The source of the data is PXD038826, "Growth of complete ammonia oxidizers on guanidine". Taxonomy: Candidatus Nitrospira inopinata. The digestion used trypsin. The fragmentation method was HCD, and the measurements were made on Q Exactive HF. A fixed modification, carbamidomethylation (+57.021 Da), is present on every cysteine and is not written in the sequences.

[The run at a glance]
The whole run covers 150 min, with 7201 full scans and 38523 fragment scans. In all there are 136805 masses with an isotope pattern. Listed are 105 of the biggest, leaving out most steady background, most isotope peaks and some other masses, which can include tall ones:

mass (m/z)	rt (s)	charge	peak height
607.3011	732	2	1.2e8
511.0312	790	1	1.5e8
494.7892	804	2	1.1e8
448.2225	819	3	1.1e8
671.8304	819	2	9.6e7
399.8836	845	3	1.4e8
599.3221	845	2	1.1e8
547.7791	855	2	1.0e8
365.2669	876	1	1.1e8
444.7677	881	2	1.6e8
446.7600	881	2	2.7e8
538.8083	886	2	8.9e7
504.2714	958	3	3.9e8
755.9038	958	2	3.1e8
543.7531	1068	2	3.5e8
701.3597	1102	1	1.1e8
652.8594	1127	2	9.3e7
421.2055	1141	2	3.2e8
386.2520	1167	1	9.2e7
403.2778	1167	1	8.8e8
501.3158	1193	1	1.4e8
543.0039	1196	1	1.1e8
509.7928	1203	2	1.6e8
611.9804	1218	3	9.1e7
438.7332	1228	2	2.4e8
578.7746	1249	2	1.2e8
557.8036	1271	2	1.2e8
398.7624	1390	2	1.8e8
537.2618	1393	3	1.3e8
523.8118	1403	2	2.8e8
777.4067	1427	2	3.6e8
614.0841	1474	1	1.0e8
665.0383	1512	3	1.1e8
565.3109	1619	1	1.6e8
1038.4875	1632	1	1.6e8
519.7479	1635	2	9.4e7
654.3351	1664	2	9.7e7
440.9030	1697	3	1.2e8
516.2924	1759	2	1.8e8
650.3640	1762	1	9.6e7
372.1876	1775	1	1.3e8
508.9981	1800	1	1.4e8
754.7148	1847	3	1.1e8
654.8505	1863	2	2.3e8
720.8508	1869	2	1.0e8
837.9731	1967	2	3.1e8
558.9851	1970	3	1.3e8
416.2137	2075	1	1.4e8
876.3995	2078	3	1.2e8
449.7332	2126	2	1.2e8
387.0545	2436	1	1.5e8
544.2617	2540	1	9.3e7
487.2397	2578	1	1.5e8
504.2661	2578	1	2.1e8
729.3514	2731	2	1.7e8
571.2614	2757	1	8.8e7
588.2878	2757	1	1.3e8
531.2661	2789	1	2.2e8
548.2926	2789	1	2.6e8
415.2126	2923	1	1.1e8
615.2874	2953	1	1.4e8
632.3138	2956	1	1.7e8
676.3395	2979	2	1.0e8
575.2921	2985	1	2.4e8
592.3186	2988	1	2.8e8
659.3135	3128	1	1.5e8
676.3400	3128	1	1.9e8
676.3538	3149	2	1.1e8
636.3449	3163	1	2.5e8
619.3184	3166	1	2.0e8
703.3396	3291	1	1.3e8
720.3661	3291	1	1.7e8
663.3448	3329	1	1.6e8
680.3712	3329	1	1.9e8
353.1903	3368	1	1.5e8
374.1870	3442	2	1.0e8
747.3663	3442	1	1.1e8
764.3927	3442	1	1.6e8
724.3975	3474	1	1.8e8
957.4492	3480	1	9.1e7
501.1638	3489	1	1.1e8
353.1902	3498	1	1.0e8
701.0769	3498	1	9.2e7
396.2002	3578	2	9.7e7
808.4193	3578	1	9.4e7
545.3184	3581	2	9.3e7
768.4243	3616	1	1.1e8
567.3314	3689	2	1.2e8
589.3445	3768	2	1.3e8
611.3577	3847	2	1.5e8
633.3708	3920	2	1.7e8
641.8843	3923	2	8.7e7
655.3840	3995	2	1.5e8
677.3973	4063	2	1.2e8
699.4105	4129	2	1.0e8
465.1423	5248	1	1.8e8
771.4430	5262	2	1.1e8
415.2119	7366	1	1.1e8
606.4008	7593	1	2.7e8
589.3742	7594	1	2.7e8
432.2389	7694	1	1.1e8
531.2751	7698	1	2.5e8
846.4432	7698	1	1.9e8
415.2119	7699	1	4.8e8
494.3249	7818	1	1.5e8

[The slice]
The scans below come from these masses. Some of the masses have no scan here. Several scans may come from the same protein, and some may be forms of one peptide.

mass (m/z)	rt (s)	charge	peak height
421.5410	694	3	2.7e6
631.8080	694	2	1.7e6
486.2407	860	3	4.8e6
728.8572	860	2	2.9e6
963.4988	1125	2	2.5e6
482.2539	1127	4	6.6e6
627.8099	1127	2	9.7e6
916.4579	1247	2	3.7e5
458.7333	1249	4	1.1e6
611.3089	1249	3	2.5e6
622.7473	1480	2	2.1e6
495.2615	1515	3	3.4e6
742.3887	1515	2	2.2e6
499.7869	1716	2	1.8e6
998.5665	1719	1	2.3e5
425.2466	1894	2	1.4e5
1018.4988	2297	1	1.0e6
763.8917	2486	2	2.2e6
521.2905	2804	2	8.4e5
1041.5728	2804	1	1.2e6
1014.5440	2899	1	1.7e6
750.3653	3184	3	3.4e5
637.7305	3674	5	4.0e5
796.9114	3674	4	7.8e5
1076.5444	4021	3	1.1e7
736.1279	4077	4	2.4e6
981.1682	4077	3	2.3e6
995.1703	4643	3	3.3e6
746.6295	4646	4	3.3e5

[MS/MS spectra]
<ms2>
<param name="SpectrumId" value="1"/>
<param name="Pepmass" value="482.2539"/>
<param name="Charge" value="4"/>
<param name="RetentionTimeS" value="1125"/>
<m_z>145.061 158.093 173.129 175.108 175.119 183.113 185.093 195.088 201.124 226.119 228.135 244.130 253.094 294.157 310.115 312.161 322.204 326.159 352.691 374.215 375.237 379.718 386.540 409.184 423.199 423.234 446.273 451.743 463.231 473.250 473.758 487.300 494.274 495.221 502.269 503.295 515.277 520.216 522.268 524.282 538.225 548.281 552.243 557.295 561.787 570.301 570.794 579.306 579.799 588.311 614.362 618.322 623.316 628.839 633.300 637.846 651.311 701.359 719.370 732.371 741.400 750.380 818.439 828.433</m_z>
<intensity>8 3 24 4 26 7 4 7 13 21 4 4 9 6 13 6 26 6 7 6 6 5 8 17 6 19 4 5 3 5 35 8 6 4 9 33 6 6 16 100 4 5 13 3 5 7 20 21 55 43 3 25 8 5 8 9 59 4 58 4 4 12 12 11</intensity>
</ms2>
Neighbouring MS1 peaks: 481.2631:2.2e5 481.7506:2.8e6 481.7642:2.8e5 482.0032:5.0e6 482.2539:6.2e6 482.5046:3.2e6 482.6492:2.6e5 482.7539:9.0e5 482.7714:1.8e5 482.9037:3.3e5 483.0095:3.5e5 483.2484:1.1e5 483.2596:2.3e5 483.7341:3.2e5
Plausible peptides:
1. VGHDLEVQTTSDRLAQR with an M+1 precursor, almost certain, 99%
Protein: Nmd3 N-terminal domain-containing protein (NITINOP_2749, A0A0S4KWF8, Candidatus Nitrospira)
Identified fragments: 524.282 (y9++), 651.311 (b6), 579.799 (y10-NH3++), 588.311 (y10++), 473.758 (y8++), 322.204 (y5++), 175.119 (y1), 579.306 (y10-H2O++), 423.234 (y7++), 409.184 (b4), 522.268 (b5), 310.115 (int GHD), 750.380 (b7), 828.433 (y7-NH3), 253.094 (int HD), 637.846 (y11++), 633.300 (b6-H2O), 487.300 (y4), 623.316 (a6), 195.088 (int GH), 326.159 (b6++), 423.199 (int GHDL), 294.157 (b3), 374.215 (y3), 494.274 (a5), 515.277 (y9-H2O++), 379.718 (y6++), 628.839 (y11-H2O++), 495.221 (int HDLE), 741.400 (y6-NH3), 732.371 (b7-H2O), 228.135 (int VQ), 158.093 (y1-NH3)

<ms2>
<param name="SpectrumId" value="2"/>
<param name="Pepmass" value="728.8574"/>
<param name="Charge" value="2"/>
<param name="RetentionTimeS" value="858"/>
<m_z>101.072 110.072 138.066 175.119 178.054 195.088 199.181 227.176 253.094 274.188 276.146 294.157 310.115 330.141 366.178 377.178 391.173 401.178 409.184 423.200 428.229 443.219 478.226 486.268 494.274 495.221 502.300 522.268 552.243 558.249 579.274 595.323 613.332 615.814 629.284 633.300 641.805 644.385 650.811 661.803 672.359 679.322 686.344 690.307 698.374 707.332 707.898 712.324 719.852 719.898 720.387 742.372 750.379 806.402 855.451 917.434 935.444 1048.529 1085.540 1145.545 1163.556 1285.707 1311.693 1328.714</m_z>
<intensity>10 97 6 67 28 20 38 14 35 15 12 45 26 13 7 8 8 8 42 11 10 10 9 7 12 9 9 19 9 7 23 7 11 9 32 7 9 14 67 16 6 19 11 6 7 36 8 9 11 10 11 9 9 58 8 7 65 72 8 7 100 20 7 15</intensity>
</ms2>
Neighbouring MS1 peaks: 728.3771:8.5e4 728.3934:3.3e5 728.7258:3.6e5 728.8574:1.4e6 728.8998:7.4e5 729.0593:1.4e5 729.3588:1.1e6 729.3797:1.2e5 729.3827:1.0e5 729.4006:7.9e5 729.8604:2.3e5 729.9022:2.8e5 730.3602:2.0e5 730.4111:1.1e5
Plausible peptides:
1. VGHDLEVQTTSDR, almost certain, 99%
Protein: Nmd3 N-terminal domain-containing protein (NITINOP_2749, A0A0S4KWF8, Candidatus Nitrospira)
Identified fragments: 1163.556 (y10), 110.072 (Imm-H), 1048.529 (y9), 175.119 (y1), 650.811 (y11++), 935.444 (y8), 806.402 (y7), 294.157 (b3), 409.184 (b4), 707.332 (y6), 253.094 (int HD), 310.115 (int GHD), 579.274 (y5), 195.088 (int GH), 679.322 (y12++), 522.268 (b5), 494.274 (a5), 276.146 (b3-H2O), 423.200 (int GHDL), 719.852 (prec-H2O++), 101.072 (Imm-Q), 750.379 (b7), 641.805 (b12++), 478.226 (y4), 495.221 (int HDLE), 377.178 (y3), 391.173 (b4-H2O), 633.300 (b6-H2O), 1145.545 (y10-H2O), 917.434 (y8-H2O), 366.178 (int HDL), 690.307 (y6-NH3)

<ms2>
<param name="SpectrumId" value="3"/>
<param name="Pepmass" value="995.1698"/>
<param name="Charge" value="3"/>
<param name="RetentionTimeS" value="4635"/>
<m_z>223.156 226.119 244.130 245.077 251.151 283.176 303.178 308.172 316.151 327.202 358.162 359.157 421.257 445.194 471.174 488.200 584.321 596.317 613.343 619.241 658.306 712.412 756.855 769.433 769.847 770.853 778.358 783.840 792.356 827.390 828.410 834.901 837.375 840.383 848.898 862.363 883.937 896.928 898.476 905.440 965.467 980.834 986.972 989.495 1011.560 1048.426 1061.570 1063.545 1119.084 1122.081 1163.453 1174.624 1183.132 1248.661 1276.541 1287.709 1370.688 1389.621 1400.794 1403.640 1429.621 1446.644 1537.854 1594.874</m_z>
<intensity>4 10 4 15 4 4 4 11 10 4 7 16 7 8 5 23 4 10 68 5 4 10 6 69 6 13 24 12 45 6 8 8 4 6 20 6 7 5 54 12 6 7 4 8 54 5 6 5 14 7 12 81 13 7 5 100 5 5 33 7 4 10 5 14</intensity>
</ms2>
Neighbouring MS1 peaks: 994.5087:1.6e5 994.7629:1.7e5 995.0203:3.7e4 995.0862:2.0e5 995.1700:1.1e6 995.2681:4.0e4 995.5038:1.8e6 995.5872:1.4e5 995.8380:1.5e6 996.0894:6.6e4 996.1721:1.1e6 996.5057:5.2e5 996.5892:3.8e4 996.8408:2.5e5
Plausible peptides:
1. [+43.0058]-SIDEMKDADDLIGHILYLEGVPNVQR, more likely than not, 80%
Protein: Bacterioferritin (bfr, A0A0S4KQW1, Candidatus Nitrospira), if the peptide is right
Identified fragments: 1287.709 (y11), 1174.624 (y10), 769.433 (y7), 613.343 (y5), 898.476 (y8), 1011.560 (y9), 792.356 (b14++), 1400.794 (y12), 488.200 (b4), 848.898 (b15++), 359.157 (b3), 245.077 (int DE), 1594.874 (y14), 1119.084 (y20++), 1183.132 (y21++), 783.840 (b14-NH3++), 1163.453 (b10), 905.440 (b16++), 308.172 (int IGH), 226.119 (b2-H2O), 596.317 (y5-NH3), 712.412 (y6), 1446.644 (b13), 989.495 (prec-NH3+++), 421.257 (int LIGH), 1248.661 (y22++), 358.162 (int IDE), 840.383 (b15-NH3++), 1061.570 (y19++), 862.363 (b7), 1276.541 (b11), 896.928 (b16-NH3++), 1370.688 (y24++), 1389.621 (b12), 1537.854 (y13), 619.241 (b5), 1048.426 (b9), 986.972 (b17++), 1429.621 (b13-NH3), 303.178 (y2), 223.156 (int HI-CO), 251.151 (int HI), 244.130 (b2)

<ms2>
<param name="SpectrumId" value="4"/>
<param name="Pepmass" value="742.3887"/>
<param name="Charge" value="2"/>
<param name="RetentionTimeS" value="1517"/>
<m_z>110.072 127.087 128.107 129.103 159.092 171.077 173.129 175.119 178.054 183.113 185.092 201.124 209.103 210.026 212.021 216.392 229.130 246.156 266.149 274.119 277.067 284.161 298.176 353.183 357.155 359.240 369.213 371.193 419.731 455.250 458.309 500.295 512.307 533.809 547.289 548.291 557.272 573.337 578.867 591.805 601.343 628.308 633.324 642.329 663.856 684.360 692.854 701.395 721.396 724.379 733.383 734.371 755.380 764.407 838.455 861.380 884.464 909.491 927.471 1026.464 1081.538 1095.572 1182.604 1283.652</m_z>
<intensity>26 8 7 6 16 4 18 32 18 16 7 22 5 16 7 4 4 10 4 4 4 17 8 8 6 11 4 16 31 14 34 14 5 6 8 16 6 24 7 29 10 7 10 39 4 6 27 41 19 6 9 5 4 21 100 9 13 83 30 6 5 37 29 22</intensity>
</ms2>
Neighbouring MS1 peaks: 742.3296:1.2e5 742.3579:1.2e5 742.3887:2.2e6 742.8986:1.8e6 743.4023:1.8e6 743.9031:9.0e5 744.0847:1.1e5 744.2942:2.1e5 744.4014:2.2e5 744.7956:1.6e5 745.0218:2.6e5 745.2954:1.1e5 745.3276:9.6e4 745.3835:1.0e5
Plausible peptides:
1. VTTSWAHQDVLAR, almost certain, 99%
Protein: Nmd3 N-terminal domain-containing protein (NITINOP_2749, A0A0S4KWF8, Candidatus Nitrospira)
Identified fragments: 838.455 (y7), 909.491 (y8), 701.395 (y6), 642.329 (y11++), 1095.572 (y9), 458.309 (y4), 175.119 (y1), 419.731 (y7++), 591.805 (y10++), 1182.604 (y10), 692.854 (y12++), 110.072 (Imm-H), 573.337 (y5), 201.124 (b2), 1283.652 (y11), 173.129 (a2), 284.161 (b3-H2O), 159.092 (Imm-W), 548.291 (y9++), 371.193 (b4-H2O), 183.113 (b2-H2O), 455.250 (y8++), 359.240 (y3), 246.156 (y2), 633.324 (y11-H2O++), 733.383 (prec-H2O++), 628.308 (b6-H2O), 557.272 (b5-H2O), 1026.464 (b9), 209.103 (int AH), 229.130 (y2-NH3), 274.119 (int SW)

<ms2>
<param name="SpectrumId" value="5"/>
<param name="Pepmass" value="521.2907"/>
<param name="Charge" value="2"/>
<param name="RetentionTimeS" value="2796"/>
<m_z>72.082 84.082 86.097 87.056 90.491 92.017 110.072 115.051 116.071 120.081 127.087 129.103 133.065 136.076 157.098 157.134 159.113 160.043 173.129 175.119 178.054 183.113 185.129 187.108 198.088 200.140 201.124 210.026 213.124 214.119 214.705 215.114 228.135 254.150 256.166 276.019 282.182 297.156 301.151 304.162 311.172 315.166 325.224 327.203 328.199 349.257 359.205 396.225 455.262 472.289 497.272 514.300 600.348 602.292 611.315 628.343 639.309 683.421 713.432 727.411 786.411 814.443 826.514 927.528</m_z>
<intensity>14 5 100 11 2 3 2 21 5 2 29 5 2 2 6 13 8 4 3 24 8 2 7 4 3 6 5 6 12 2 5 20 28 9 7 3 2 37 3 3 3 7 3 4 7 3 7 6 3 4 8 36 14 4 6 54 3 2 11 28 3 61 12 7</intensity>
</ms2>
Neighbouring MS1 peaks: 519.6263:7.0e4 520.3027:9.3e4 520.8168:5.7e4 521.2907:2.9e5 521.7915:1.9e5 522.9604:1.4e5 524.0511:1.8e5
Plausible peptides:
1. [+43.0058]-ALSVNPLER, highly likely, 90%
Protein: Nmd3 N-terminal domain-containing protein (NITINOP_2749, A0A0S4KWF8, Candidatus Nitrospira)
Identified fragments: 86.097 (Imm-L/I), 814.443 (y7), 628.343 (y5), 297.156 (b3-H2O), 514.300 (y4), 727.411 (y6), 228.135 (b2), 175.119 (y1), 115.051 (b1), 72.082 (Imm-V), 87.056 (a1), 159.113 (int SV-CO), 497.272 (y4-NH3), 927.528 (y8), 315.166 (b3), 611.315 (y5-NH3), 396.225 (b4-H2O), 200.140 (a2), 201.124 (int LS), 187.108 (int SV), 311.172 (int VNP), 173.129 (int LS-CO), 304.162 (y2), 455.262 (y8-H2O++), 301.151 (int SVN), 214.119 (int VN), 183.113 (int LS-H2O)

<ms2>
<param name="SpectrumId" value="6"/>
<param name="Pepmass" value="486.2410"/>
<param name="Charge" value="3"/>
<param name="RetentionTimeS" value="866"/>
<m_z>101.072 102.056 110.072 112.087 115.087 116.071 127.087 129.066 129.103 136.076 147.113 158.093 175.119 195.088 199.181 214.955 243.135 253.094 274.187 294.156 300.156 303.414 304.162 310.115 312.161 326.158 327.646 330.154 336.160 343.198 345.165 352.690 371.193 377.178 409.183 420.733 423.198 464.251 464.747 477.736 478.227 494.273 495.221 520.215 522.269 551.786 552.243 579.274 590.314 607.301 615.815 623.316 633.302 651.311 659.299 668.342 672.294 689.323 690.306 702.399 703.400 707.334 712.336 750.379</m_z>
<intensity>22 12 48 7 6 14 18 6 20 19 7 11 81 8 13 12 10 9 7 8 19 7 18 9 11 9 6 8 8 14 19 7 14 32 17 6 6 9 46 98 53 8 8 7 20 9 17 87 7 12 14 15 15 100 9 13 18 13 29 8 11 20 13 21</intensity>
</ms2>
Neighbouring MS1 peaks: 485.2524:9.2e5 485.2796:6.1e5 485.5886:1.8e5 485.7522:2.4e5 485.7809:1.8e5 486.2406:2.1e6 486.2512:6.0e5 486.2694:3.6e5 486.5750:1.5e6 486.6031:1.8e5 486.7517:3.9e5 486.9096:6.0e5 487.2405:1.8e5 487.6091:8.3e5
Same neutral mass as scan 2, at another charge and at about the same time. The peaks in common include that scan's b4, b5, b7, y1, y3, y4, y5 and y6.
Plausible peptides:
1. VGHDLEVQTTSDR, almost certain, 99%
Protein: Nmd3 N-terminal domain-containing protein (NITINOP_2749, A0A0S4KWF8, Candidatus Nitrospira)
Identified fragments: 651.311 (b6), 579.274 (y5), 175.119 (y1), 478.227 (y4), 110.072 (Imm-H), 377.178 (y3), 690.306 (y6-NH3), 101.072 (Imm-Q), 750.379 (b7), 522.269 (b5), 129.103 (a2), 707.334 (y6), 345.165 (y6-H2O++), 409.183 (b4), 623.316 (a6), 633.302 (b6-H2O), 689.323 (y6-H2O), 102.056 (Imm-E), 158.093 (y1-NH3), 243.135 (int LE), 310.115 (int GHD), 326.158 (b6++), 253.094 (int HD), 195.088 (int GH), 294.156 (b3), 494.273 (a5), 495.221 (int HDLE), 112.087 (Imm-R-NH3), 423.198 (int GHDL)

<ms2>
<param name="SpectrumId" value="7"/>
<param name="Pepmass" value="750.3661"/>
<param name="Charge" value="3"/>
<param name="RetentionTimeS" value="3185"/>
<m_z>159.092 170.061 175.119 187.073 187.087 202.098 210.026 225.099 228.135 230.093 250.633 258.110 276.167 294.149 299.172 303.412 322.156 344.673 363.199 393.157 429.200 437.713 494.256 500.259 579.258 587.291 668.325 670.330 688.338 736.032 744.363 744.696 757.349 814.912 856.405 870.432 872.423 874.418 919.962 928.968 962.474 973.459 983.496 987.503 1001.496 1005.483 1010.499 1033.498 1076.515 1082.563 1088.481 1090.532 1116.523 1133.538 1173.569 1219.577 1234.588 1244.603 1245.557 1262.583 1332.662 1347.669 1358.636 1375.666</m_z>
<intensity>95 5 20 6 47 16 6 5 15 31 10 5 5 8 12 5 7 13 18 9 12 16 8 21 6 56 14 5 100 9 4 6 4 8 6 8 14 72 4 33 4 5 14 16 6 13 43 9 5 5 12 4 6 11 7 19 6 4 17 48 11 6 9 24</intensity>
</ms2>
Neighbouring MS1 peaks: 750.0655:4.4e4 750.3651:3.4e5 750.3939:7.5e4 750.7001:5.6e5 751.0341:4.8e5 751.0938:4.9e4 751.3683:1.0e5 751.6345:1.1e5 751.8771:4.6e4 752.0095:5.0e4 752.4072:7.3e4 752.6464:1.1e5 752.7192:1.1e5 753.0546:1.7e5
Plausible peptides:
1. [+43.0058]-WYLDRVEAGELWTSHSTR, highly likely, 85%
Protein: Nmd3 N-terminal domain-containing protein (NITINOP_2749, A0A0S4KWF8, Candidatus Nitrospira)
Identified fragments: 688.338 (y6), 159.092 (Imm-W), 874.418 (y7), 587.291 (y5), 1262.583 (b10), 1010.499 (y17++), 928.968 (y16++), 230.093 (b1), 1375.666 (b11), 500.259 (y4), 175.119 (y1), 363.199 (y3), 1245.557 (b10-NH3), 987.503 (y8), 202.098 (a1), 437.713 (y7++), 872.423 (y15++), 344.673 (y6++), 1005.483 (b7), 429.200 (y7-NH3++), 1133.538 (b9), 250.633 (y4++), 393.157 (b2), 1358.636 (b11-NH3), 814.912 (y14++), 494.256 (y8++), 294.149 (y5++), 1173.569 (y10), 1001.496 (y17-H2O++), 744.696 (prec-H2O+++ M+1), 1347.669 (a11), 187.073 (int GE), 1234.588 (a10), 856.405 (y7-H2O), 1076.515 (b8), 225.099 (int SH), 258.110 (int EAG), 670.330 (y6-H2O), 276.167 (y2), 1244.603 (y11), 919.962 (y16-H2O++), 744.363 (prec-H2O+++)

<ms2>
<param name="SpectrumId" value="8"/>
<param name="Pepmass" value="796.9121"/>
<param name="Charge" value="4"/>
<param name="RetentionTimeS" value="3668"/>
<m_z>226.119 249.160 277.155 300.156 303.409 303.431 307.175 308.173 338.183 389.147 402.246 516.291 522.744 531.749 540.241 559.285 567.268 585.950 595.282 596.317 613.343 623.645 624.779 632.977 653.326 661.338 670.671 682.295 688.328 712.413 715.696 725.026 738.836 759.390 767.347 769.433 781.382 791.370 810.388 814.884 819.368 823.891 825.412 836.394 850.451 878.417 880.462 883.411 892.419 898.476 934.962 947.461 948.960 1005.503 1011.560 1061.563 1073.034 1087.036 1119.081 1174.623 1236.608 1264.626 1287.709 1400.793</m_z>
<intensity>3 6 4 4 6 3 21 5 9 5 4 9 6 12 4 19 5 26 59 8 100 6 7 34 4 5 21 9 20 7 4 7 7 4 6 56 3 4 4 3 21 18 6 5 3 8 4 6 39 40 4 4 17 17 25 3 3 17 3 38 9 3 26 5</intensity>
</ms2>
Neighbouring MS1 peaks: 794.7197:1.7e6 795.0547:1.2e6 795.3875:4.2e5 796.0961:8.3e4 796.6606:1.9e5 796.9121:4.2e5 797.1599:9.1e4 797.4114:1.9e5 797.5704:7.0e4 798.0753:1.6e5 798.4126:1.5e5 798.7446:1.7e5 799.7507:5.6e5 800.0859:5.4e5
Plausible peptides:
1. SRSIDEMKDADDLIGHILYLEGVPNVQR with an M+1 precursor, almost certain, 98%
Protein: Bacterioferritin (bfr, A0A0S4KQW1, Candidatus Nitrospira)
Identified fragments: 613.343 (y5), 595.282 (b16+++), 769.433 (y7), 898.476 (y8), 892.419 (b16++), 1174.623 (y10), 632.977 (b17+++), 1287.709 (y11), 1011.560 (y9), 819.368 (b7), 307.175 (y5++), 670.671 (b18+++), 688.328 (b6), 559.285 (b5), 823.891 (b15++), 948.960 (b17++), 1005.503 (b18++), 1087.036 (b19++), 531.749 (b9++), 516.291 (y4), 1236.608 (b22++), 682.295 (b12++), 596.317 (y5-NH3), 624.779 (b11++), 712.413 (y6), 738.836 (b13++), 725.026 (b19+++), 249.160 (int LY-CO), 883.411 (b16-H2O++), 522.744 (b9-H2O++), 567.268 (b10++), 1400.793 (y12), 308.173 (int IGH), 300.156 (int LEG), 402.246 (y3), 947.461 (b8), 277.155 (int LY), 880.462 (y8-H2O), 791.370 (a7), 814.884 (b15-H2O++), 1061.563 (y19++), 1119.081 (y20++)

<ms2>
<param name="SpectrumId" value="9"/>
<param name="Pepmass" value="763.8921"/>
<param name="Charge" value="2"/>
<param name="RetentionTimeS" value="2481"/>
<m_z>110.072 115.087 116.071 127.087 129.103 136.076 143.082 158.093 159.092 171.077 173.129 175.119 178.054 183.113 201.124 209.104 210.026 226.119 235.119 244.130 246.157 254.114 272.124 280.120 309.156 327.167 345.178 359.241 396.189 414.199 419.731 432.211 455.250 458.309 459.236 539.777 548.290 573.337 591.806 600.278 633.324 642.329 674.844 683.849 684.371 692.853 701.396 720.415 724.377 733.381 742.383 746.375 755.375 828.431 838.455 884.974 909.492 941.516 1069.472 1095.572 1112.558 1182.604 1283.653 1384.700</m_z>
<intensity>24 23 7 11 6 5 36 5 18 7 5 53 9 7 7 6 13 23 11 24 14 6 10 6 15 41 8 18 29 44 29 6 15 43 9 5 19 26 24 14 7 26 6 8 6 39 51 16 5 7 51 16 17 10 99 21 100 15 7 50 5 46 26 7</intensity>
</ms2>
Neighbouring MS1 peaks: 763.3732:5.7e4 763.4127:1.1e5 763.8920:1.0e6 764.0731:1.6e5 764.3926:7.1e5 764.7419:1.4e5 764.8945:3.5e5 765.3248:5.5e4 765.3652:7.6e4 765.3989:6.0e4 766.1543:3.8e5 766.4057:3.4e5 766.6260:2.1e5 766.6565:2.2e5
Against scan 4, this peptide measures about 43.01 Da heavier. Shared peaks include that scan's y8++, y9, y9++, y10, y10++, y11, y11++ and y12++. Shifted by that mass: that scan's b2 to 244.130, b9 to 1069.472.
Plausible peptides:
1. [+43.0058]-VTTSWAHQDVLAR, highly likely, 90%
Protein: Nmd3 N-terminal domain-containing protein (NITINOP_2749, A0A0S4KWF8, Candidatus Nitrospira)
Identified fragments: 909.492 (y8), 838.455 (y7), 175.119 (y1), 701.396 (y6), 1095.572 (y9), 1182.604 (y10), 414.199 (b4-H2O), 458.309 (y4), 327.167 (b3-H2O), 692.853 (y12++), 143.082 (b1), 419.731 (y7++), 573.337 (y5), 642.329 (y11++), 1283.653 (y11), 591.806 (y10++), 244.130 (b2), 110.072 (Imm-H), 115.087 (a1), 226.119 (b2-H2O), 548.290 (y9++), 159.092 (Imm-W), 359.241 (y3), 755.375 (prec-NH3++), 455.250 (y8++), 600.278 (b5-H2O), 246.157 (y2), 345.178 (b3), 683.849 (y12-H2O++), 1069.472 (b9), 633.324 (y11-H2O++), 1384.700 (y12), 209.104 (int AH), 432.211 (b4), 684.371 (y6-NH3), 539.777 (y9-NH3++), 158.093 (y1-NH3)

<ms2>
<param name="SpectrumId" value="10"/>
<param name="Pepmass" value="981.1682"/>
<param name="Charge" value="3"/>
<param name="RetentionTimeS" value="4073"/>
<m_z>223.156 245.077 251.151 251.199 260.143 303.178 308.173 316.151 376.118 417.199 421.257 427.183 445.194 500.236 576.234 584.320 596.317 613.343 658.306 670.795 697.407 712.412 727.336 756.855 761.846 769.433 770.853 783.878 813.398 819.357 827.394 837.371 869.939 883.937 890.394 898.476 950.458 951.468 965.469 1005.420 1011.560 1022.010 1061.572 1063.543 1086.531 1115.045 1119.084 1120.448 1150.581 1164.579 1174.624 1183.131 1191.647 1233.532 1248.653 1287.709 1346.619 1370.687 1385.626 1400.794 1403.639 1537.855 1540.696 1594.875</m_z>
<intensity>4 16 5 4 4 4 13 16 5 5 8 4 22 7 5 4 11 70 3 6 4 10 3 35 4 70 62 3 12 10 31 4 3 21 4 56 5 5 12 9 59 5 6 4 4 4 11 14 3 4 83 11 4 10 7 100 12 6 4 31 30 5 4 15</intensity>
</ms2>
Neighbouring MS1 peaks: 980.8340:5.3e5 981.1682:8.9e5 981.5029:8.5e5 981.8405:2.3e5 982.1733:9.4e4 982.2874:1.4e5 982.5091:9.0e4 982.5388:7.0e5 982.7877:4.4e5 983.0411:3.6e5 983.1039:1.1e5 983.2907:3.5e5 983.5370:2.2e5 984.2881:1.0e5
Plausible peptides:
1. SIDEMKDADDLIGHILYLEGVPNVQR with an M+1 precursor, almost certain, 99%
Protein: Bacterioferritin (bfr, A0A0S4KQW1, Candidatus Nitrospira)
Identified fragments: 1287.709 (y11), 1174.624 (y10), 769.433 (y7), 613.343 (y5), 770.853 (b14++), 1011.560 (y9), 898.476 (y8), 1400.794 (y12), 827.394 (b15++), 1403.639 (b13), 445.194 (b4), 883.937 (b16++), 316.151 (b3), 245.077 (int DE), 1594.875 (y14), 1120.448 (b10), 308.173 (int IGH), 965.469 (b17++), 1346.619 (b12), 1183.131 (y21++), 596.317 (y5-NH3), 1119.084 (y20++), 1233.532 (b11), 712.412 (y6), 819.357 (b7), 1005.420 (b9), 421.257 (int LIGH), 1248.653 (y22++), 1061.572 (y19++), 1370.687 (y24++), 1022.010 (b18++), 1537.855 (y13), 417.199 (a4), 376.118 (int DEM), 576.234 (b5), 251.151 (int HI), 427.183 (b4-H2O), 1115.045 (b20++), 1385.626 (b13-H2O), 260.143 (int MK), 303.178 (y2), 223.156 (int HI-CO), 890.394 (b8), 1086.531 (b19++), 761.846 (b14-H2O++), 1164.579 (b21++), 1540.696 (b14)

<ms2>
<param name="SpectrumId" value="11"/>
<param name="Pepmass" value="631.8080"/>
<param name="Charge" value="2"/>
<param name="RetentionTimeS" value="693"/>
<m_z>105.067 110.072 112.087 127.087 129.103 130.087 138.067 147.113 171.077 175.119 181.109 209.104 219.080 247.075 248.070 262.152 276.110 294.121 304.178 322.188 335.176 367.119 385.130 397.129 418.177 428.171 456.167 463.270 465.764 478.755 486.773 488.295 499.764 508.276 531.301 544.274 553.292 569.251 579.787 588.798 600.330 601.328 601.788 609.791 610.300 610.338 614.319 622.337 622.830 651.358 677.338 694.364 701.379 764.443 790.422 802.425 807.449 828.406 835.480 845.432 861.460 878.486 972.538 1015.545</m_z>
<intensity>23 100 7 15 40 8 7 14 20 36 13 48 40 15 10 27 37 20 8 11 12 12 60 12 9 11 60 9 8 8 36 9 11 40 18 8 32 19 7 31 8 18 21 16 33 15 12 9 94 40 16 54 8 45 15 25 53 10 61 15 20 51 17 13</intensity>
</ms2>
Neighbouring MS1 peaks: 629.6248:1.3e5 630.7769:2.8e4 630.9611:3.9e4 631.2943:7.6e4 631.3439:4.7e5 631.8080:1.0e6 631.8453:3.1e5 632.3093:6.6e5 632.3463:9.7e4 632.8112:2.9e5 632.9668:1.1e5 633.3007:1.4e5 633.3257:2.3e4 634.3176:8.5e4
Plausible peptides:
1. SCHAIYANK[+43.0058]R, more likely than not, 75%
Protein: Nmd3 N-terminal domain-containing protein (NITINOP_2749, A0A0S4KWF8, Candidatus Nitrospira), if the peptide is right
Identified fragments: 110.072 (Imm-H), 385.130 (b3), 456.167 (b4), 694.364 (y5), 807.449 (y6), 878.486 (y7), 508.276 (y8++), 175.119 (y1), 861.460 (y7-NH3), 569.251 (b5), 531.301 (y4), 677.338 (y5-NH3), 790.422 (y6-NH3), 1015.545 (y8), 367.119 (b3-H2O), 428.171 (a4), 499.764 (y8-NH3++), 322.188 (int HAI), 248.070 (b2), 112.087 (Imm-R-NH3)

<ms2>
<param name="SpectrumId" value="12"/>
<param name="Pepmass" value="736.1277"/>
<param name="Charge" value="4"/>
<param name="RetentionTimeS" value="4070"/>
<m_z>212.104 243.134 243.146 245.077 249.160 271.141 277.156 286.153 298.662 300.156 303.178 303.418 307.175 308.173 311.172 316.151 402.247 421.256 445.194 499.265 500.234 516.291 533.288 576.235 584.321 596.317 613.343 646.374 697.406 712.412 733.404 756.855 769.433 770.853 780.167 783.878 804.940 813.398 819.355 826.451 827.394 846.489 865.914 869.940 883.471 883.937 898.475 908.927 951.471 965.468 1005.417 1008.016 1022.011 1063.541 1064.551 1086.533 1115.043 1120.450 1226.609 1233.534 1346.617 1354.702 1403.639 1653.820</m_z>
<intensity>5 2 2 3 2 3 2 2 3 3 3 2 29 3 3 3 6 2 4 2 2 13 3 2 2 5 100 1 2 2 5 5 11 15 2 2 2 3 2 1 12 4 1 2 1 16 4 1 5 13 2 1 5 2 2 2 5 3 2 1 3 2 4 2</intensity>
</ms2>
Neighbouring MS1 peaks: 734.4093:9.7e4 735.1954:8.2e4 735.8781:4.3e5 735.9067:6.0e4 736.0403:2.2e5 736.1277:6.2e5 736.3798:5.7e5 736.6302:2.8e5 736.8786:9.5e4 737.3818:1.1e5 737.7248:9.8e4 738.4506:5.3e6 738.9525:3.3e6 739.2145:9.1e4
Plausible peptides:
1. SIDEMKDADDLIGHILYLEGVPNVQR with an M+1 precursor, almost certain, 99%
Protein: Bacterioferritin (bfr, A0A0S4KQW1, Candidatus Nitrospira)
Identified fragments: 613.343 (y5), 307.175 (y5++), 883.937 (b16++), 770.853 (b14++), 516.291 (y4), 965.468 (b17++), 827.394 (b15++), 769.433 (y7), 402.247 (y3), 212.104 (int PN), 1115.043 (b20++), 596.317 (y5-NH3), 1022.011 (b18++), 445.194 (b4), 1403.639 (b13), 898.475 (y8), 298.662 (y5-NH3++), 308.173 (int IGH), 1120.450 (b10), 245.077 (int DE), 303.178 (y2), 311.172 (int VPN), 300.156 (int LEG), 1346.617 (b12), 316.151 (b3), 499.265 (y4-NH3), 421.256 (int LIGH), 249.160 (int LY-CO), 277.156 (int LY), 712.412 (y6), 243.134 (int LE), 1005.417 (b9), 576.235 (b5), 819.355 (b7), 286.153 (y2-NH3), 1086.533 (b19++), 1233.534 (b11)

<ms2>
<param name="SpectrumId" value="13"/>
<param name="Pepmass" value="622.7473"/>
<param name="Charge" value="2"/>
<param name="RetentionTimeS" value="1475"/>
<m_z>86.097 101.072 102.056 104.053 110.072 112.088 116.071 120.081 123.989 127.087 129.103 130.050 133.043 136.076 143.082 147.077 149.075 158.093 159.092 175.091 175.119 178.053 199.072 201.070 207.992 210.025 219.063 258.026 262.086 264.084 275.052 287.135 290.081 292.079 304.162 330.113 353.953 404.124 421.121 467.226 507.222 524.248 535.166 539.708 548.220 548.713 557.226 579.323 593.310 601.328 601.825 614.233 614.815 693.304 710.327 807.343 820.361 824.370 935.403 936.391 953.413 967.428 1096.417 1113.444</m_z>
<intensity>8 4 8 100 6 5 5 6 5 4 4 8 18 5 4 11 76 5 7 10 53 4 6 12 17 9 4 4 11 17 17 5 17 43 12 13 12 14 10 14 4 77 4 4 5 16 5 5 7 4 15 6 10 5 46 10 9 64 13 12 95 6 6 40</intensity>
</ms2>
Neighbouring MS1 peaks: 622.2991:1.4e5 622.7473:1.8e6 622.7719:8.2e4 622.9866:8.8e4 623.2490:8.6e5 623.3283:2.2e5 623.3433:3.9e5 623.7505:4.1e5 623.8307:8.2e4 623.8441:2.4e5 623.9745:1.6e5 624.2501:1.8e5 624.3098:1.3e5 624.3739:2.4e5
Plausible peptides:
1. MCENWGYER, almost certain, 99%
Protein: Bacterioferritin (bfr, A0A0S4KQW1, Candidatus Nitrospira)
Identified fragments: 104.053 (Imm-M), 953.413 (y7), 524.248 (y4), 824.370 (y6), 175.119 (y1), 710.327 (y5), 292.079 (b2), 1113.444 (y8), 133.043 (Imm-C(cam)), 290.081 (int CE), 264.084 (a2), 548.713 (y8-NH3++), 404.124 (int CEN), 467.226 (y3), 935.403 (y7-H2O), 304.162 (y2), 936.391 (y7-NH3), 262.086 (int CE-CO), 421.121 (b3), 807.343 (y6-NH3), 102.056 (Imm-E), 159.092 (Imm-W), 1096.417 (y8-NH3), 614.233 (prec-NH3++), 136.076 (Imm-Y), 548.220 (y8-H2O++), 693.304 (y5-NH3), 112.088 (Imm-R-NH3), 287.135 (y2-NH3), 158.093 (y1-NH3), 557.226 (y8++), 535.166 (b4), 507.222 (y4-NH3)

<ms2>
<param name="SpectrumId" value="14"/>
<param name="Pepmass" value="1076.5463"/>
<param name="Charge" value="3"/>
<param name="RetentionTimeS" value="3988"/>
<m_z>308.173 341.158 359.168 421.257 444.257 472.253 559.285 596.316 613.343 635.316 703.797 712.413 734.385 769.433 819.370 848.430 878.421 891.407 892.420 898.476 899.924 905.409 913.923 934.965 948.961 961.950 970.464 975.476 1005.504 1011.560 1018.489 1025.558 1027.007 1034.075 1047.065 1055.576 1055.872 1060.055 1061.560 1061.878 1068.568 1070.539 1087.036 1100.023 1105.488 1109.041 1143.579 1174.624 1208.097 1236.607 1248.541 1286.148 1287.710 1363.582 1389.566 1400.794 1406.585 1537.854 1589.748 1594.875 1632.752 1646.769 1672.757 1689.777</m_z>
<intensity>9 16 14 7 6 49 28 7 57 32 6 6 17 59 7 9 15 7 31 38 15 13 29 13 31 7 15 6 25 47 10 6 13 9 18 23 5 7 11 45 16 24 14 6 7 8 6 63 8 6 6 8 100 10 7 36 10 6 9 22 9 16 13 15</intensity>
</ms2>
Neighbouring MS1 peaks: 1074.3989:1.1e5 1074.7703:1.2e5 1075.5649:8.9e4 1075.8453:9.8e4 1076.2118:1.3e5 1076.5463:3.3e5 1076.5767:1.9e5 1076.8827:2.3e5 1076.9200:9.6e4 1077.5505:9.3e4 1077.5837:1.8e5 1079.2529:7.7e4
Plausible peptides:
1. SRSIDEM[+15.9949]K[+27.9949]DADDLIGHILYLEGVPNVQR, less likely, 30%
2. [+27.9949]-SRSIDEM[+15.9949]KDADDLIGHILYLEGVPNVQR, less likely, 5%
These differ only in where the modification sits.
Protein: Bacterioferritin (bfr, A0A0S4KQW1, Candidatus Nitrospira), if the peptide is right
Identified fragments, taking the likeliest candidate: 1287.710 (y11), 1174.624 (y10), 769.433 (y7), 613.343 (y5), 472.253 (int RSID), 1011.560 (y9), 898.476 (y8), 1400.794 (y12), 559.285 (b5), 1070.539 (prec-H2O+++), 1594.875 (y14), 905.409 (b16-H2O++), 1672.757 (b15-H2O), 1018.489 (b18-H2O++), 308.173 (int IGH), 1109.041 (b19++), 596.316 (y5-NH3), 961.950 (b17-H2O++), 421.257 (int LIGH), 1389.566 (b12-H2O), 712.413 (y6), 444.257 (b4), 1537.854 (y13), 1100.023 (b19-H2O++)

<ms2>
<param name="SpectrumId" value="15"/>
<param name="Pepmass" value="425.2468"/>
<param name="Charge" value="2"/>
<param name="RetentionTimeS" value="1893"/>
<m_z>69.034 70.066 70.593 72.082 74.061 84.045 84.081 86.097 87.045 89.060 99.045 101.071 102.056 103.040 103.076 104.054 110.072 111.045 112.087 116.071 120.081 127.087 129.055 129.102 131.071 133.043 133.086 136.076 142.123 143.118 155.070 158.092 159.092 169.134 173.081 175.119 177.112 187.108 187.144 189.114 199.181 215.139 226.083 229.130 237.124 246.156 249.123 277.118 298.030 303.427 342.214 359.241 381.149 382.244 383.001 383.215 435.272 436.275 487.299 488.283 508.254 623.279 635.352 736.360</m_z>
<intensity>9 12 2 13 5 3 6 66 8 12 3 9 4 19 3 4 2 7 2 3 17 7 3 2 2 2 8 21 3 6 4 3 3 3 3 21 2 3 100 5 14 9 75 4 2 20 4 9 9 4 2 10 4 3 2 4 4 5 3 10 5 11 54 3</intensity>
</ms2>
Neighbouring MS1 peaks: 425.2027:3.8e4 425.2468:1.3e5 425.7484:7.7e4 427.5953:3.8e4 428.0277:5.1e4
Plausible peptides:
1. TIFEIAR, more likely than not, 80%
Protein: Putative Glycosyl transferase, family 2 (NITINOP_2743, A0A0S4KTC9, Candidatus Nitrospira), if the peptide is right
Identified fragments: 187.144 (a2), 86.097 (Imm-L/I), 635.352 (y5), 175.119 (y1), 246.156 (y2), 120.081 (Imm-F), 359.241 (y3), 488.283 (y4), 215.139 (b2), 277.118 (int FE), 74.061 (a1), 229.130 (y2-NH3), 249.123 (int FE-CO), 102.056 (Imm-E), 158.092 (y1-NH3), 84.045 (Imm-E-H2O), 342.214 (y3-NH3), 112.087 (Imm-R-NH3)

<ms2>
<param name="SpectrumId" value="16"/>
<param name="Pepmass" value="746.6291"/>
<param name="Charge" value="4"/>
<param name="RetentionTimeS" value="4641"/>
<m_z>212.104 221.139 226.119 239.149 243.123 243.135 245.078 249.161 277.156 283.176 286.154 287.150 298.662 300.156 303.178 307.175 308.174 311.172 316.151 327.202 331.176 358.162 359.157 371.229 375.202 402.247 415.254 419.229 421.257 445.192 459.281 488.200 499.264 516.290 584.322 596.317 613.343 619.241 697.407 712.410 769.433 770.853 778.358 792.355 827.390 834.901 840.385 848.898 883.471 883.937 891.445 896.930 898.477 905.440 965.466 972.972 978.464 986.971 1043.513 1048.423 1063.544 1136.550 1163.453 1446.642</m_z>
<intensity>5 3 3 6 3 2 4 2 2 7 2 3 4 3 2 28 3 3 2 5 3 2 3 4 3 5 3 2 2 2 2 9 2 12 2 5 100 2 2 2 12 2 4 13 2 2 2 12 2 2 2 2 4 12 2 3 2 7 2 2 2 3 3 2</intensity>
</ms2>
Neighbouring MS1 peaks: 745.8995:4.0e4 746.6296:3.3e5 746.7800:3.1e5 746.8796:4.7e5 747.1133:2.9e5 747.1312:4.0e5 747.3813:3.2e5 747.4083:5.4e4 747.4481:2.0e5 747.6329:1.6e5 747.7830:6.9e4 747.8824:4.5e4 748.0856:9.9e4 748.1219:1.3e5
Plausible peptides:
1. [+43.0058]-SIDEMKDADDLIGHILYLEGVPNVQR, highly likely, 85%
Protein: Bacterioferritin (bfr, A0A0S4KQW1, Candidatus Nitrospira)
Identified fragments: 613.343 (y5), 307.175 (y5++), 792.355 (b14++), 516.290 (y4), 848.898 (b15++), 769.433 (y7), 905.440 (b16++), 488.200 (b4), 986.971 (b17++), 212.104 (int PN), 596.317 (y5-NH3), 402.247 (y3), 298.662 (y5-NH3++), 898.477 (y8), 245.078 (int DE), 359.157 (b3), 1136.550 (b20++), 311.172 (int VPN), 226.119 (b2-H2O), 1163.453 (b10), 308.174 (int IGH), 300.156 (int LEG), 421.257 (int LIGH), 303.178 (y2), 499.264 (y4-NH3), 358.162 (int IDE), 243.135 (int LE), 840.385 (b15-NH3++), 619.241 (b5), 249.161 (int LY-CO), 896.930 (b16-NH3++), 277.156 (int LY), 1446.642 (b13), 1043.513 (b18++), 978.464 (b17-NH3++), 1048.423 (b9), 286.154 (y2-NH3), 712.410 (y6)

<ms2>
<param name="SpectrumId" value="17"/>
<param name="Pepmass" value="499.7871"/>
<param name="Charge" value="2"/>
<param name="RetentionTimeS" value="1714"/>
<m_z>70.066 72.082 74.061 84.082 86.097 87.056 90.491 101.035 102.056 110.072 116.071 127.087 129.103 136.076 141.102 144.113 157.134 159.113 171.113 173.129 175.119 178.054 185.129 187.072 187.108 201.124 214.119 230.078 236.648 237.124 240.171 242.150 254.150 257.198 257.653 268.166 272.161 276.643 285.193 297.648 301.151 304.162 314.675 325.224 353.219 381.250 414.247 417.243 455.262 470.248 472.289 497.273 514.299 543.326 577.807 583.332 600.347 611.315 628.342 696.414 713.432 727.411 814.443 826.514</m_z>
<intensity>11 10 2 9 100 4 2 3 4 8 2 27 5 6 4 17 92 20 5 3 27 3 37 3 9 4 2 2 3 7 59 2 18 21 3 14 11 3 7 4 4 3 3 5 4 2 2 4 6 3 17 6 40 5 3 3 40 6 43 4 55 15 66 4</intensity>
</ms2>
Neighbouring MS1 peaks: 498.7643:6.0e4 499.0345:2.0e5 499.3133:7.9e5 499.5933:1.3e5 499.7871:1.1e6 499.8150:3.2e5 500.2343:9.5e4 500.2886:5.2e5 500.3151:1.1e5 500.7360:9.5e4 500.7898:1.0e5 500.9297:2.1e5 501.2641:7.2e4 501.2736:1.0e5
Relative to scan 5, this peptide measures about 43.01 Da lighter. Recurring here: scan 5's y1, y2, y4, y5, y6 and y7. Moved by the same mass: scan 5's b2 to 185.129, b3 to 272.161.
Plausible peptides:
1. ALSVNPLER, almost certain, 99%
Protein: Nmd3 N-terminal domain-containing protein (NITINOP_2749, A0A0S4KWF8, Candidatus Nitrospira)
Identified fragments: 86.097 (Imm-L/I), 157.134 (a2), 814.443 (y7), 628.342 (y5), 514.299 (y4), 185.129 (b2), 175.119 (y1), 159.113 (int SV-CO), 254.150 (b3-H2O), 727.411 (y6), 70.066 (Imm-P), 272.161 (b3), 72.082 (Imm-V), 187.108 (int SV), 497.273 (y4-NH3), 611.315 (y5-NH3), 455.262 (y8-H2O++), 201.124 (int LS), 417.243 (y3), 102.056 (Imm-E), 353.219 (b4-H2O), 301.151 (int SVN), 87.056 (Imm-N), 257.653 (y4++), 173.129 (int LS-CO), 314.675 (y5++), 304.162 (y2), 214.119 (int VN)

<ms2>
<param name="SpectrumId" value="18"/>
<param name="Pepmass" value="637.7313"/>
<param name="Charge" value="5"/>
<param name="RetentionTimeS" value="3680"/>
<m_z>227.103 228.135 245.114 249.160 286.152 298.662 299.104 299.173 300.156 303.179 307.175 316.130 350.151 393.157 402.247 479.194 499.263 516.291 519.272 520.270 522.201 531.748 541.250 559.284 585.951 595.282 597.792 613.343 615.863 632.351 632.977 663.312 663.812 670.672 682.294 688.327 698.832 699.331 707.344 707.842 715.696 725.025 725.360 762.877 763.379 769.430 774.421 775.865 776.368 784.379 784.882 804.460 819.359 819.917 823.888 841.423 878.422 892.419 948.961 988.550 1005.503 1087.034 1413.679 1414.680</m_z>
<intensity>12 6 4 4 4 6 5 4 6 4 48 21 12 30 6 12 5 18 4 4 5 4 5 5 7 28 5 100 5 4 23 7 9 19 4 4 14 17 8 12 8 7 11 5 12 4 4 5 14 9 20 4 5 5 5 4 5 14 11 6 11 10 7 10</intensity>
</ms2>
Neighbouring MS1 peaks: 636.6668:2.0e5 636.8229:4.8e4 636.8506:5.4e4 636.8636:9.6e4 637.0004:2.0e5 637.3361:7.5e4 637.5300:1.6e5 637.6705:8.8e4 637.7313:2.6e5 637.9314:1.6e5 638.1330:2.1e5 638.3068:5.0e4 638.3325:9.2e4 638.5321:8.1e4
Plausible peptides:
1. SRSIDEMKDADDLIGHILYLEGVPNVQR with an M+1 precursor, almost certain, 99%
Protein: Bacterioferritin (bfr, A0A0S4KQW1, Candidatus Nitrospira)
Identified fragments: 613.343 (y5), 307.175 (y5++), 595.282 (b16+++), 632.977 (b17+++), 670.672 (b18+++), 516.291 (y4), 892.419 (b16++), 948.961 (b17++), 725.360 (b19+++ M+1), 1005.503 (b18++), 1087.034 (b19++), 725.025 (b19+++), 402.247 (y3), 298.662 (y5-NH3++), 228.135 (int VQ), 300.156 (int LEG), 559.284 (b5), 499.263 (y4-NH3), 823.888 (b15++), 688.327 (b6), 769.430 (y7), 303.179 (y2), 286.152 (y2-NH3), 682.294 (b12++), 531.748 (b9++)

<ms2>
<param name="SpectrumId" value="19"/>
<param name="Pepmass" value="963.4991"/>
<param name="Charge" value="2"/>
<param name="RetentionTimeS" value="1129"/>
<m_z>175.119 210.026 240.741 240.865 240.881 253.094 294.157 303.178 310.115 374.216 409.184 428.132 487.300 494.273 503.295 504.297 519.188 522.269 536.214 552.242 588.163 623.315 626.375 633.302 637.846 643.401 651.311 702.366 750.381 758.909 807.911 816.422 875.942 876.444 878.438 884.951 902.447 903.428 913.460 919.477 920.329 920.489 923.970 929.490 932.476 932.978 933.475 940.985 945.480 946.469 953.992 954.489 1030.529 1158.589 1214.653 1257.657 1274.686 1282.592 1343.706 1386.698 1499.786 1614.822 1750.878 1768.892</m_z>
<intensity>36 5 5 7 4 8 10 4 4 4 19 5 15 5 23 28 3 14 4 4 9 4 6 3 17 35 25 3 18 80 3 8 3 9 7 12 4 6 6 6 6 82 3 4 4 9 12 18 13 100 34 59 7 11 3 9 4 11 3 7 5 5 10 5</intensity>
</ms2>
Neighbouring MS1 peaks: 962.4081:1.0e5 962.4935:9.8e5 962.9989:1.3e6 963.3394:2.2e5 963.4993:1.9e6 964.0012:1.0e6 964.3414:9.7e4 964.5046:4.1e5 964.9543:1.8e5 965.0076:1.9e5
Plausible peptides:
1. VGHDLEVQTTSDRLAQR with an M+1 precursor, almost certain, 99%
Protein: Nmd3 N-terminal domain-containing protein (NITINOP_2749, A0A0S4KWF8, Candidatus Nitrospira)
Identified fragments: 758.909 (y13++), 954.489 (prec-NH3++), 175.119 (y1), 643.401 (y5), 953.992 (prec-H2O++), 651.311 (b6), 409.184 (b4), 750.381 (b7), 637.846 (y11++), 487.300 (y4), 522.269 (b5), 884.951 (y15++), 1282.592 (b12), 1158.589 (y10-NH3), 1750.878 (b16), 294.157 (b3), 876.444 (y15-NH3++), 1257.657 (y11-NH3), 816.422 (y14++), 253.094 (int HD), 1386.698 (y12-NH3), 1030.529 (y9-NH3), 878.438 (b8), 626.375 (y5-NH3), 913.460 (y16++), 494.273 (a5), 1768.892 (y15), 1614.822 (y14-NH3), 1499.786 (y13-NH3), 929.490 (y8-NH3), 374.216 (y3), 310.115 (int GHD), 1274.686 (y11), 623.315 (a6), 303.178 (y2), 807.911 (y14-NH3++), 702.366 (y12++), 633.302 (b6-H2O), 875.942 (b16++)

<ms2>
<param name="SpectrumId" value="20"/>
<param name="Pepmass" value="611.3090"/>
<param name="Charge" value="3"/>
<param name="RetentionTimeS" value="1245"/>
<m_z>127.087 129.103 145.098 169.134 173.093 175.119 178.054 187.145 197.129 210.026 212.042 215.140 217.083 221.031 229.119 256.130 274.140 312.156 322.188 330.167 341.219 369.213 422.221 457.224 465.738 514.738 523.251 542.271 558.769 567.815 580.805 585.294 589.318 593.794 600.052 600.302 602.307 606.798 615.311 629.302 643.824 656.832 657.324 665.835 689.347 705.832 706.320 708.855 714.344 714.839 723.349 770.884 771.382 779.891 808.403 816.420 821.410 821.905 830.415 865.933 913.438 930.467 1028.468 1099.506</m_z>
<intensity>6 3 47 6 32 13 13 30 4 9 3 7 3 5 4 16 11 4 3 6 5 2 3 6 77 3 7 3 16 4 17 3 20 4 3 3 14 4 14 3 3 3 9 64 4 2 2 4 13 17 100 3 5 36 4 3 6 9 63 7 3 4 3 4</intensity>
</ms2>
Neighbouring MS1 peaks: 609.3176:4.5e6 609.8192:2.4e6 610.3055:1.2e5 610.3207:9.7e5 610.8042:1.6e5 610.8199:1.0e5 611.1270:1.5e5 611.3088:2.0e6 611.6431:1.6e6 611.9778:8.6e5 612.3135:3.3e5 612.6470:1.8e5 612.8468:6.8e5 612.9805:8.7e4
Plausible peptides:
1. TATIDTLADSHNNRFR, almost certain, 99%
Protein: Uncharacterized protein (NITINOP_0400, A0A0S4KPZ9, Candidatus Nitrospira)
Identified fragments: 723.349 (y12++), 465.738 (y7++), 665.835 (y11++), 830.415 (y14++), 145.098 (a2), 779.891 (y13++), 173.093 (b2), 187.145 (int TI-CO), 714.839 (y12-NH3++), 256.130 (b3-H2O), 558.769 (y9++), 615.311 (y10++), 175.119 (y1), 714.344 (y12-H2O++), 274.140 (b3), 821.905 (y14-NH3++), 657.324 (y11-NH3++), 215.140 (int TI), 865.933 (y15++), 523.251 (y8++), 457.224 (y7-NH3++), 821.410 (y14-H2O++), 330.167 (int TID), 771.382 (y13-NH3++), 312.156 (int TID-H2O), 197.129 (int TI-H2O), 689.347 (y5-NH3), 606.798 (y10-NH3++), 1099.506 (y9-NH3), 229.119 (int ID), 930.467 (y7), 656.832 (y11-H2O++), 770.884 (y13-H2O++), 1028.468 (y8-NH3), 322.188 (y2), 514.738 (y8-NH3++), 913.438 (y7-NH3), 585.294 (b6-H2O), 217.083 (int DT), 422.221 (y6++), 369.213 (b4-H2O)

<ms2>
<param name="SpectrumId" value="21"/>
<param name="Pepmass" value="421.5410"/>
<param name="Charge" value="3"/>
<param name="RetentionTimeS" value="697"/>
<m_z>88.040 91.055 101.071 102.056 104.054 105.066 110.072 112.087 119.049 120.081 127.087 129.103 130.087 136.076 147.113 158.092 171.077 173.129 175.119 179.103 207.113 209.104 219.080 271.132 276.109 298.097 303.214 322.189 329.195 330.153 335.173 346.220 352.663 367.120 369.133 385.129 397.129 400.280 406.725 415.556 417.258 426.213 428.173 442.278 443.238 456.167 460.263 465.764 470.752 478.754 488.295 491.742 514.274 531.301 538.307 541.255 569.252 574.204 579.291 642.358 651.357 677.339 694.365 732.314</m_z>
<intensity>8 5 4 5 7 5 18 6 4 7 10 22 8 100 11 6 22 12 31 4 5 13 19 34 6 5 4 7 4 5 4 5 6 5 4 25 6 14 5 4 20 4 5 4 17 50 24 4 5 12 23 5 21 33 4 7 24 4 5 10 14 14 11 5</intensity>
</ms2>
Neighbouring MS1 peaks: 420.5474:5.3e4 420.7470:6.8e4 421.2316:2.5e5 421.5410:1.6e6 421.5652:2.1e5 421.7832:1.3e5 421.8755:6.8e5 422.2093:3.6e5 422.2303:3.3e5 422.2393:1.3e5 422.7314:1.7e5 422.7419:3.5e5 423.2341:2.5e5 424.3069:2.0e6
Plausible peptides:
1. SCHAIYANK[+43.0058]R, highly likely, 90%
Protein: Nmd3 N-terminal domain-containing protein (NITINOP_2749, A0A0S4KWF8, Candidatus Nitrospira)
Identified fragments: 136.076 (Imm-Y), 456.167 (b4), 531.301 (y4), 175.119 (y1), 385.129 (b3), 569.252 (b5), 460.263 (y3), 514.274 (y4-NH3), 110.072 (Imm-H), 443.238 (y3-NH3), 677.339 (y5-NH3), 209.104 (int HA), 694.365 (y5), 322.189 (int HAI), 541.255 (a5), 112.087 (Imm-R-NH3), 158.092 (y1-NH3), 428.173 (a4), 732.314 (b6), 298.097 (int CH), 346.220 (y2), 367.120 (b3-H2O), 329.195 (y2-NH3), 369.133 (int CHA)

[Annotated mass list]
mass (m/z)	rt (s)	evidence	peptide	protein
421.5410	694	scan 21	SCHAIYANK[+43.0058]R	Nmd3 N-terminal domain-containing protein (A0A0S4KWF8)
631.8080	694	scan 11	SCHAIYANK[+43.0058]R (uncertain)	Nmd3 N-terminal domain-containing protein (A0A0S4KWF8), if the peptide is right
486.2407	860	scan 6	VGHDLEVQTTSDR	Nmd3 N-terminal domain-containing protein (A0A0S4KWF8)
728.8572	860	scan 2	VGHDLEVQTTSDR	Nmd3 N-terminal domain-containing protein (A0A0S4KWF8)
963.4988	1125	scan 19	VGHDLEVQTTSDRLAQR with an M+1 precursor	Nmd3 N-terminal domain-containing protein (A0A0S4KWF8)
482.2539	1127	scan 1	VGHDLEVQTTSDRLAQR with an M+1 precursor	Nmd3 N-terminal domain-containing protein (A0A0S4KWF8)
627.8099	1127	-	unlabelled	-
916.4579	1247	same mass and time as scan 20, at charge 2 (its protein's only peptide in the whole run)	TATIDTLADSHNNRFR	Uncharacterized protein (A0A0S4KPZ9) (rests on one peptide)
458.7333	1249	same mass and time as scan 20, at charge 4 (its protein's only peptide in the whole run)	TATIDTLADSHNNRFR	Uncharacterized protein (A0A0S4KPZ9) (rests on one peptide)
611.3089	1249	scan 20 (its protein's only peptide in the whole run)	TATIDTLADSHNNRFR	Uncharacterized protein (A0A0S4KPZ9) (rests on one peptide)
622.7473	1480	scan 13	MCENWGYER	bfr
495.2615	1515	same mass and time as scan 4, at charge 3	VTTSWAHQDVLAR	Nmd3 N-terminal domain-containing protein (A0A0S4KWF8)
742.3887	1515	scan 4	VTTSWAHQDVLAR	Nmd3 N-terminal domain-containing protein (A0A0S4KWF8)
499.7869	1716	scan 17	ALSVNPLER	Nmd3 N-terminal domain-containing protein (A0A0S4KWF8)
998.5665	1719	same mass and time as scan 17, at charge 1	ALSVNPLER	Nmd3 N-terminal domain-containing protein (A0A0S4KWF8)
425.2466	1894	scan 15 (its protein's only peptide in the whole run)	TIFEIAR (uncertain)	Putative Glycosyl transferase, family 2 (A0A0S4KTC9), if the peptide is right (rests on one peptide)
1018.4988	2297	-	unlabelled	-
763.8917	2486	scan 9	[+43.0058]-VTTSWAHQDVLAR	Nmd3 N-terminal domain-containing protein (A0A0S4KWF8)
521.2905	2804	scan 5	[+43.0058]-ALSVNPLER	Nmd3 N-terminal domain-containing protein (A0A0S4KWF8)
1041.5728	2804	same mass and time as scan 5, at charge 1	[+43.0058]-ALSVNPLER	Nmd3 N-terminal domain-containing protein (A0A0S4KWF8)
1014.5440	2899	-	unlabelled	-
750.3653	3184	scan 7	[+43.0058]-WYLDRVEAGELWTSHSTR	Nmd3 N-terminal domain-containing protein (A0A0S4KWF8)
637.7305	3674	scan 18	SRSIDEMKDADDLIGHILYLEGVPNVQR with an M+1 precursor	bfr
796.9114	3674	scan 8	SRSIDEMKDADDLIGHILYLEGVPNVQR with an M+1 precursor	bfr
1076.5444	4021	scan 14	SRSIDEM[+15.9949]K[+27.9949]DADDLIGHILYLEGVPNVQR (only a guess)	bfr, if the peptide is right
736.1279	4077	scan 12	SIDEMKDADDLIGHILYLEGVPNVQR with an M+1 precursor	bfr
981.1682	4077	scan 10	SIDEMKDADDLIGHILYLEGVPNVQR with an M+1 precursor	bfr
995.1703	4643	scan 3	[+43.0058]-SIDEMKDADDLIGHILYLEGVPNVQR (uncertain)	bfr, if the peptide is right
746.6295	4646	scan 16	[+43.0058]-SIDEMKDADDLIGHILYLEGVPNVQR	bfr

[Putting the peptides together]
- Scans 1, 2, 4, 5, 6, 7, 9, 17, 19 and 21: 6 peptides of Nmd3 N-terminal domain-containing protein (NITINOP_2749, A0A0S4KWF8, Candidatus Nitrospira). These scans cover residues 38-65, 109-117, 124-140 and 153-165 of its 181 residues. Scan 11 may belong here too.
- Scans 8, 10, 12, 13, 16 and 18: 3 peptides of Bacterioferritin (bfr, A0A0S4KQW1, Candidatus Nitrospira). These scans cover residues 31-39 and 46-73 of its 158 residues. Scans 3 and 14 may belong here too.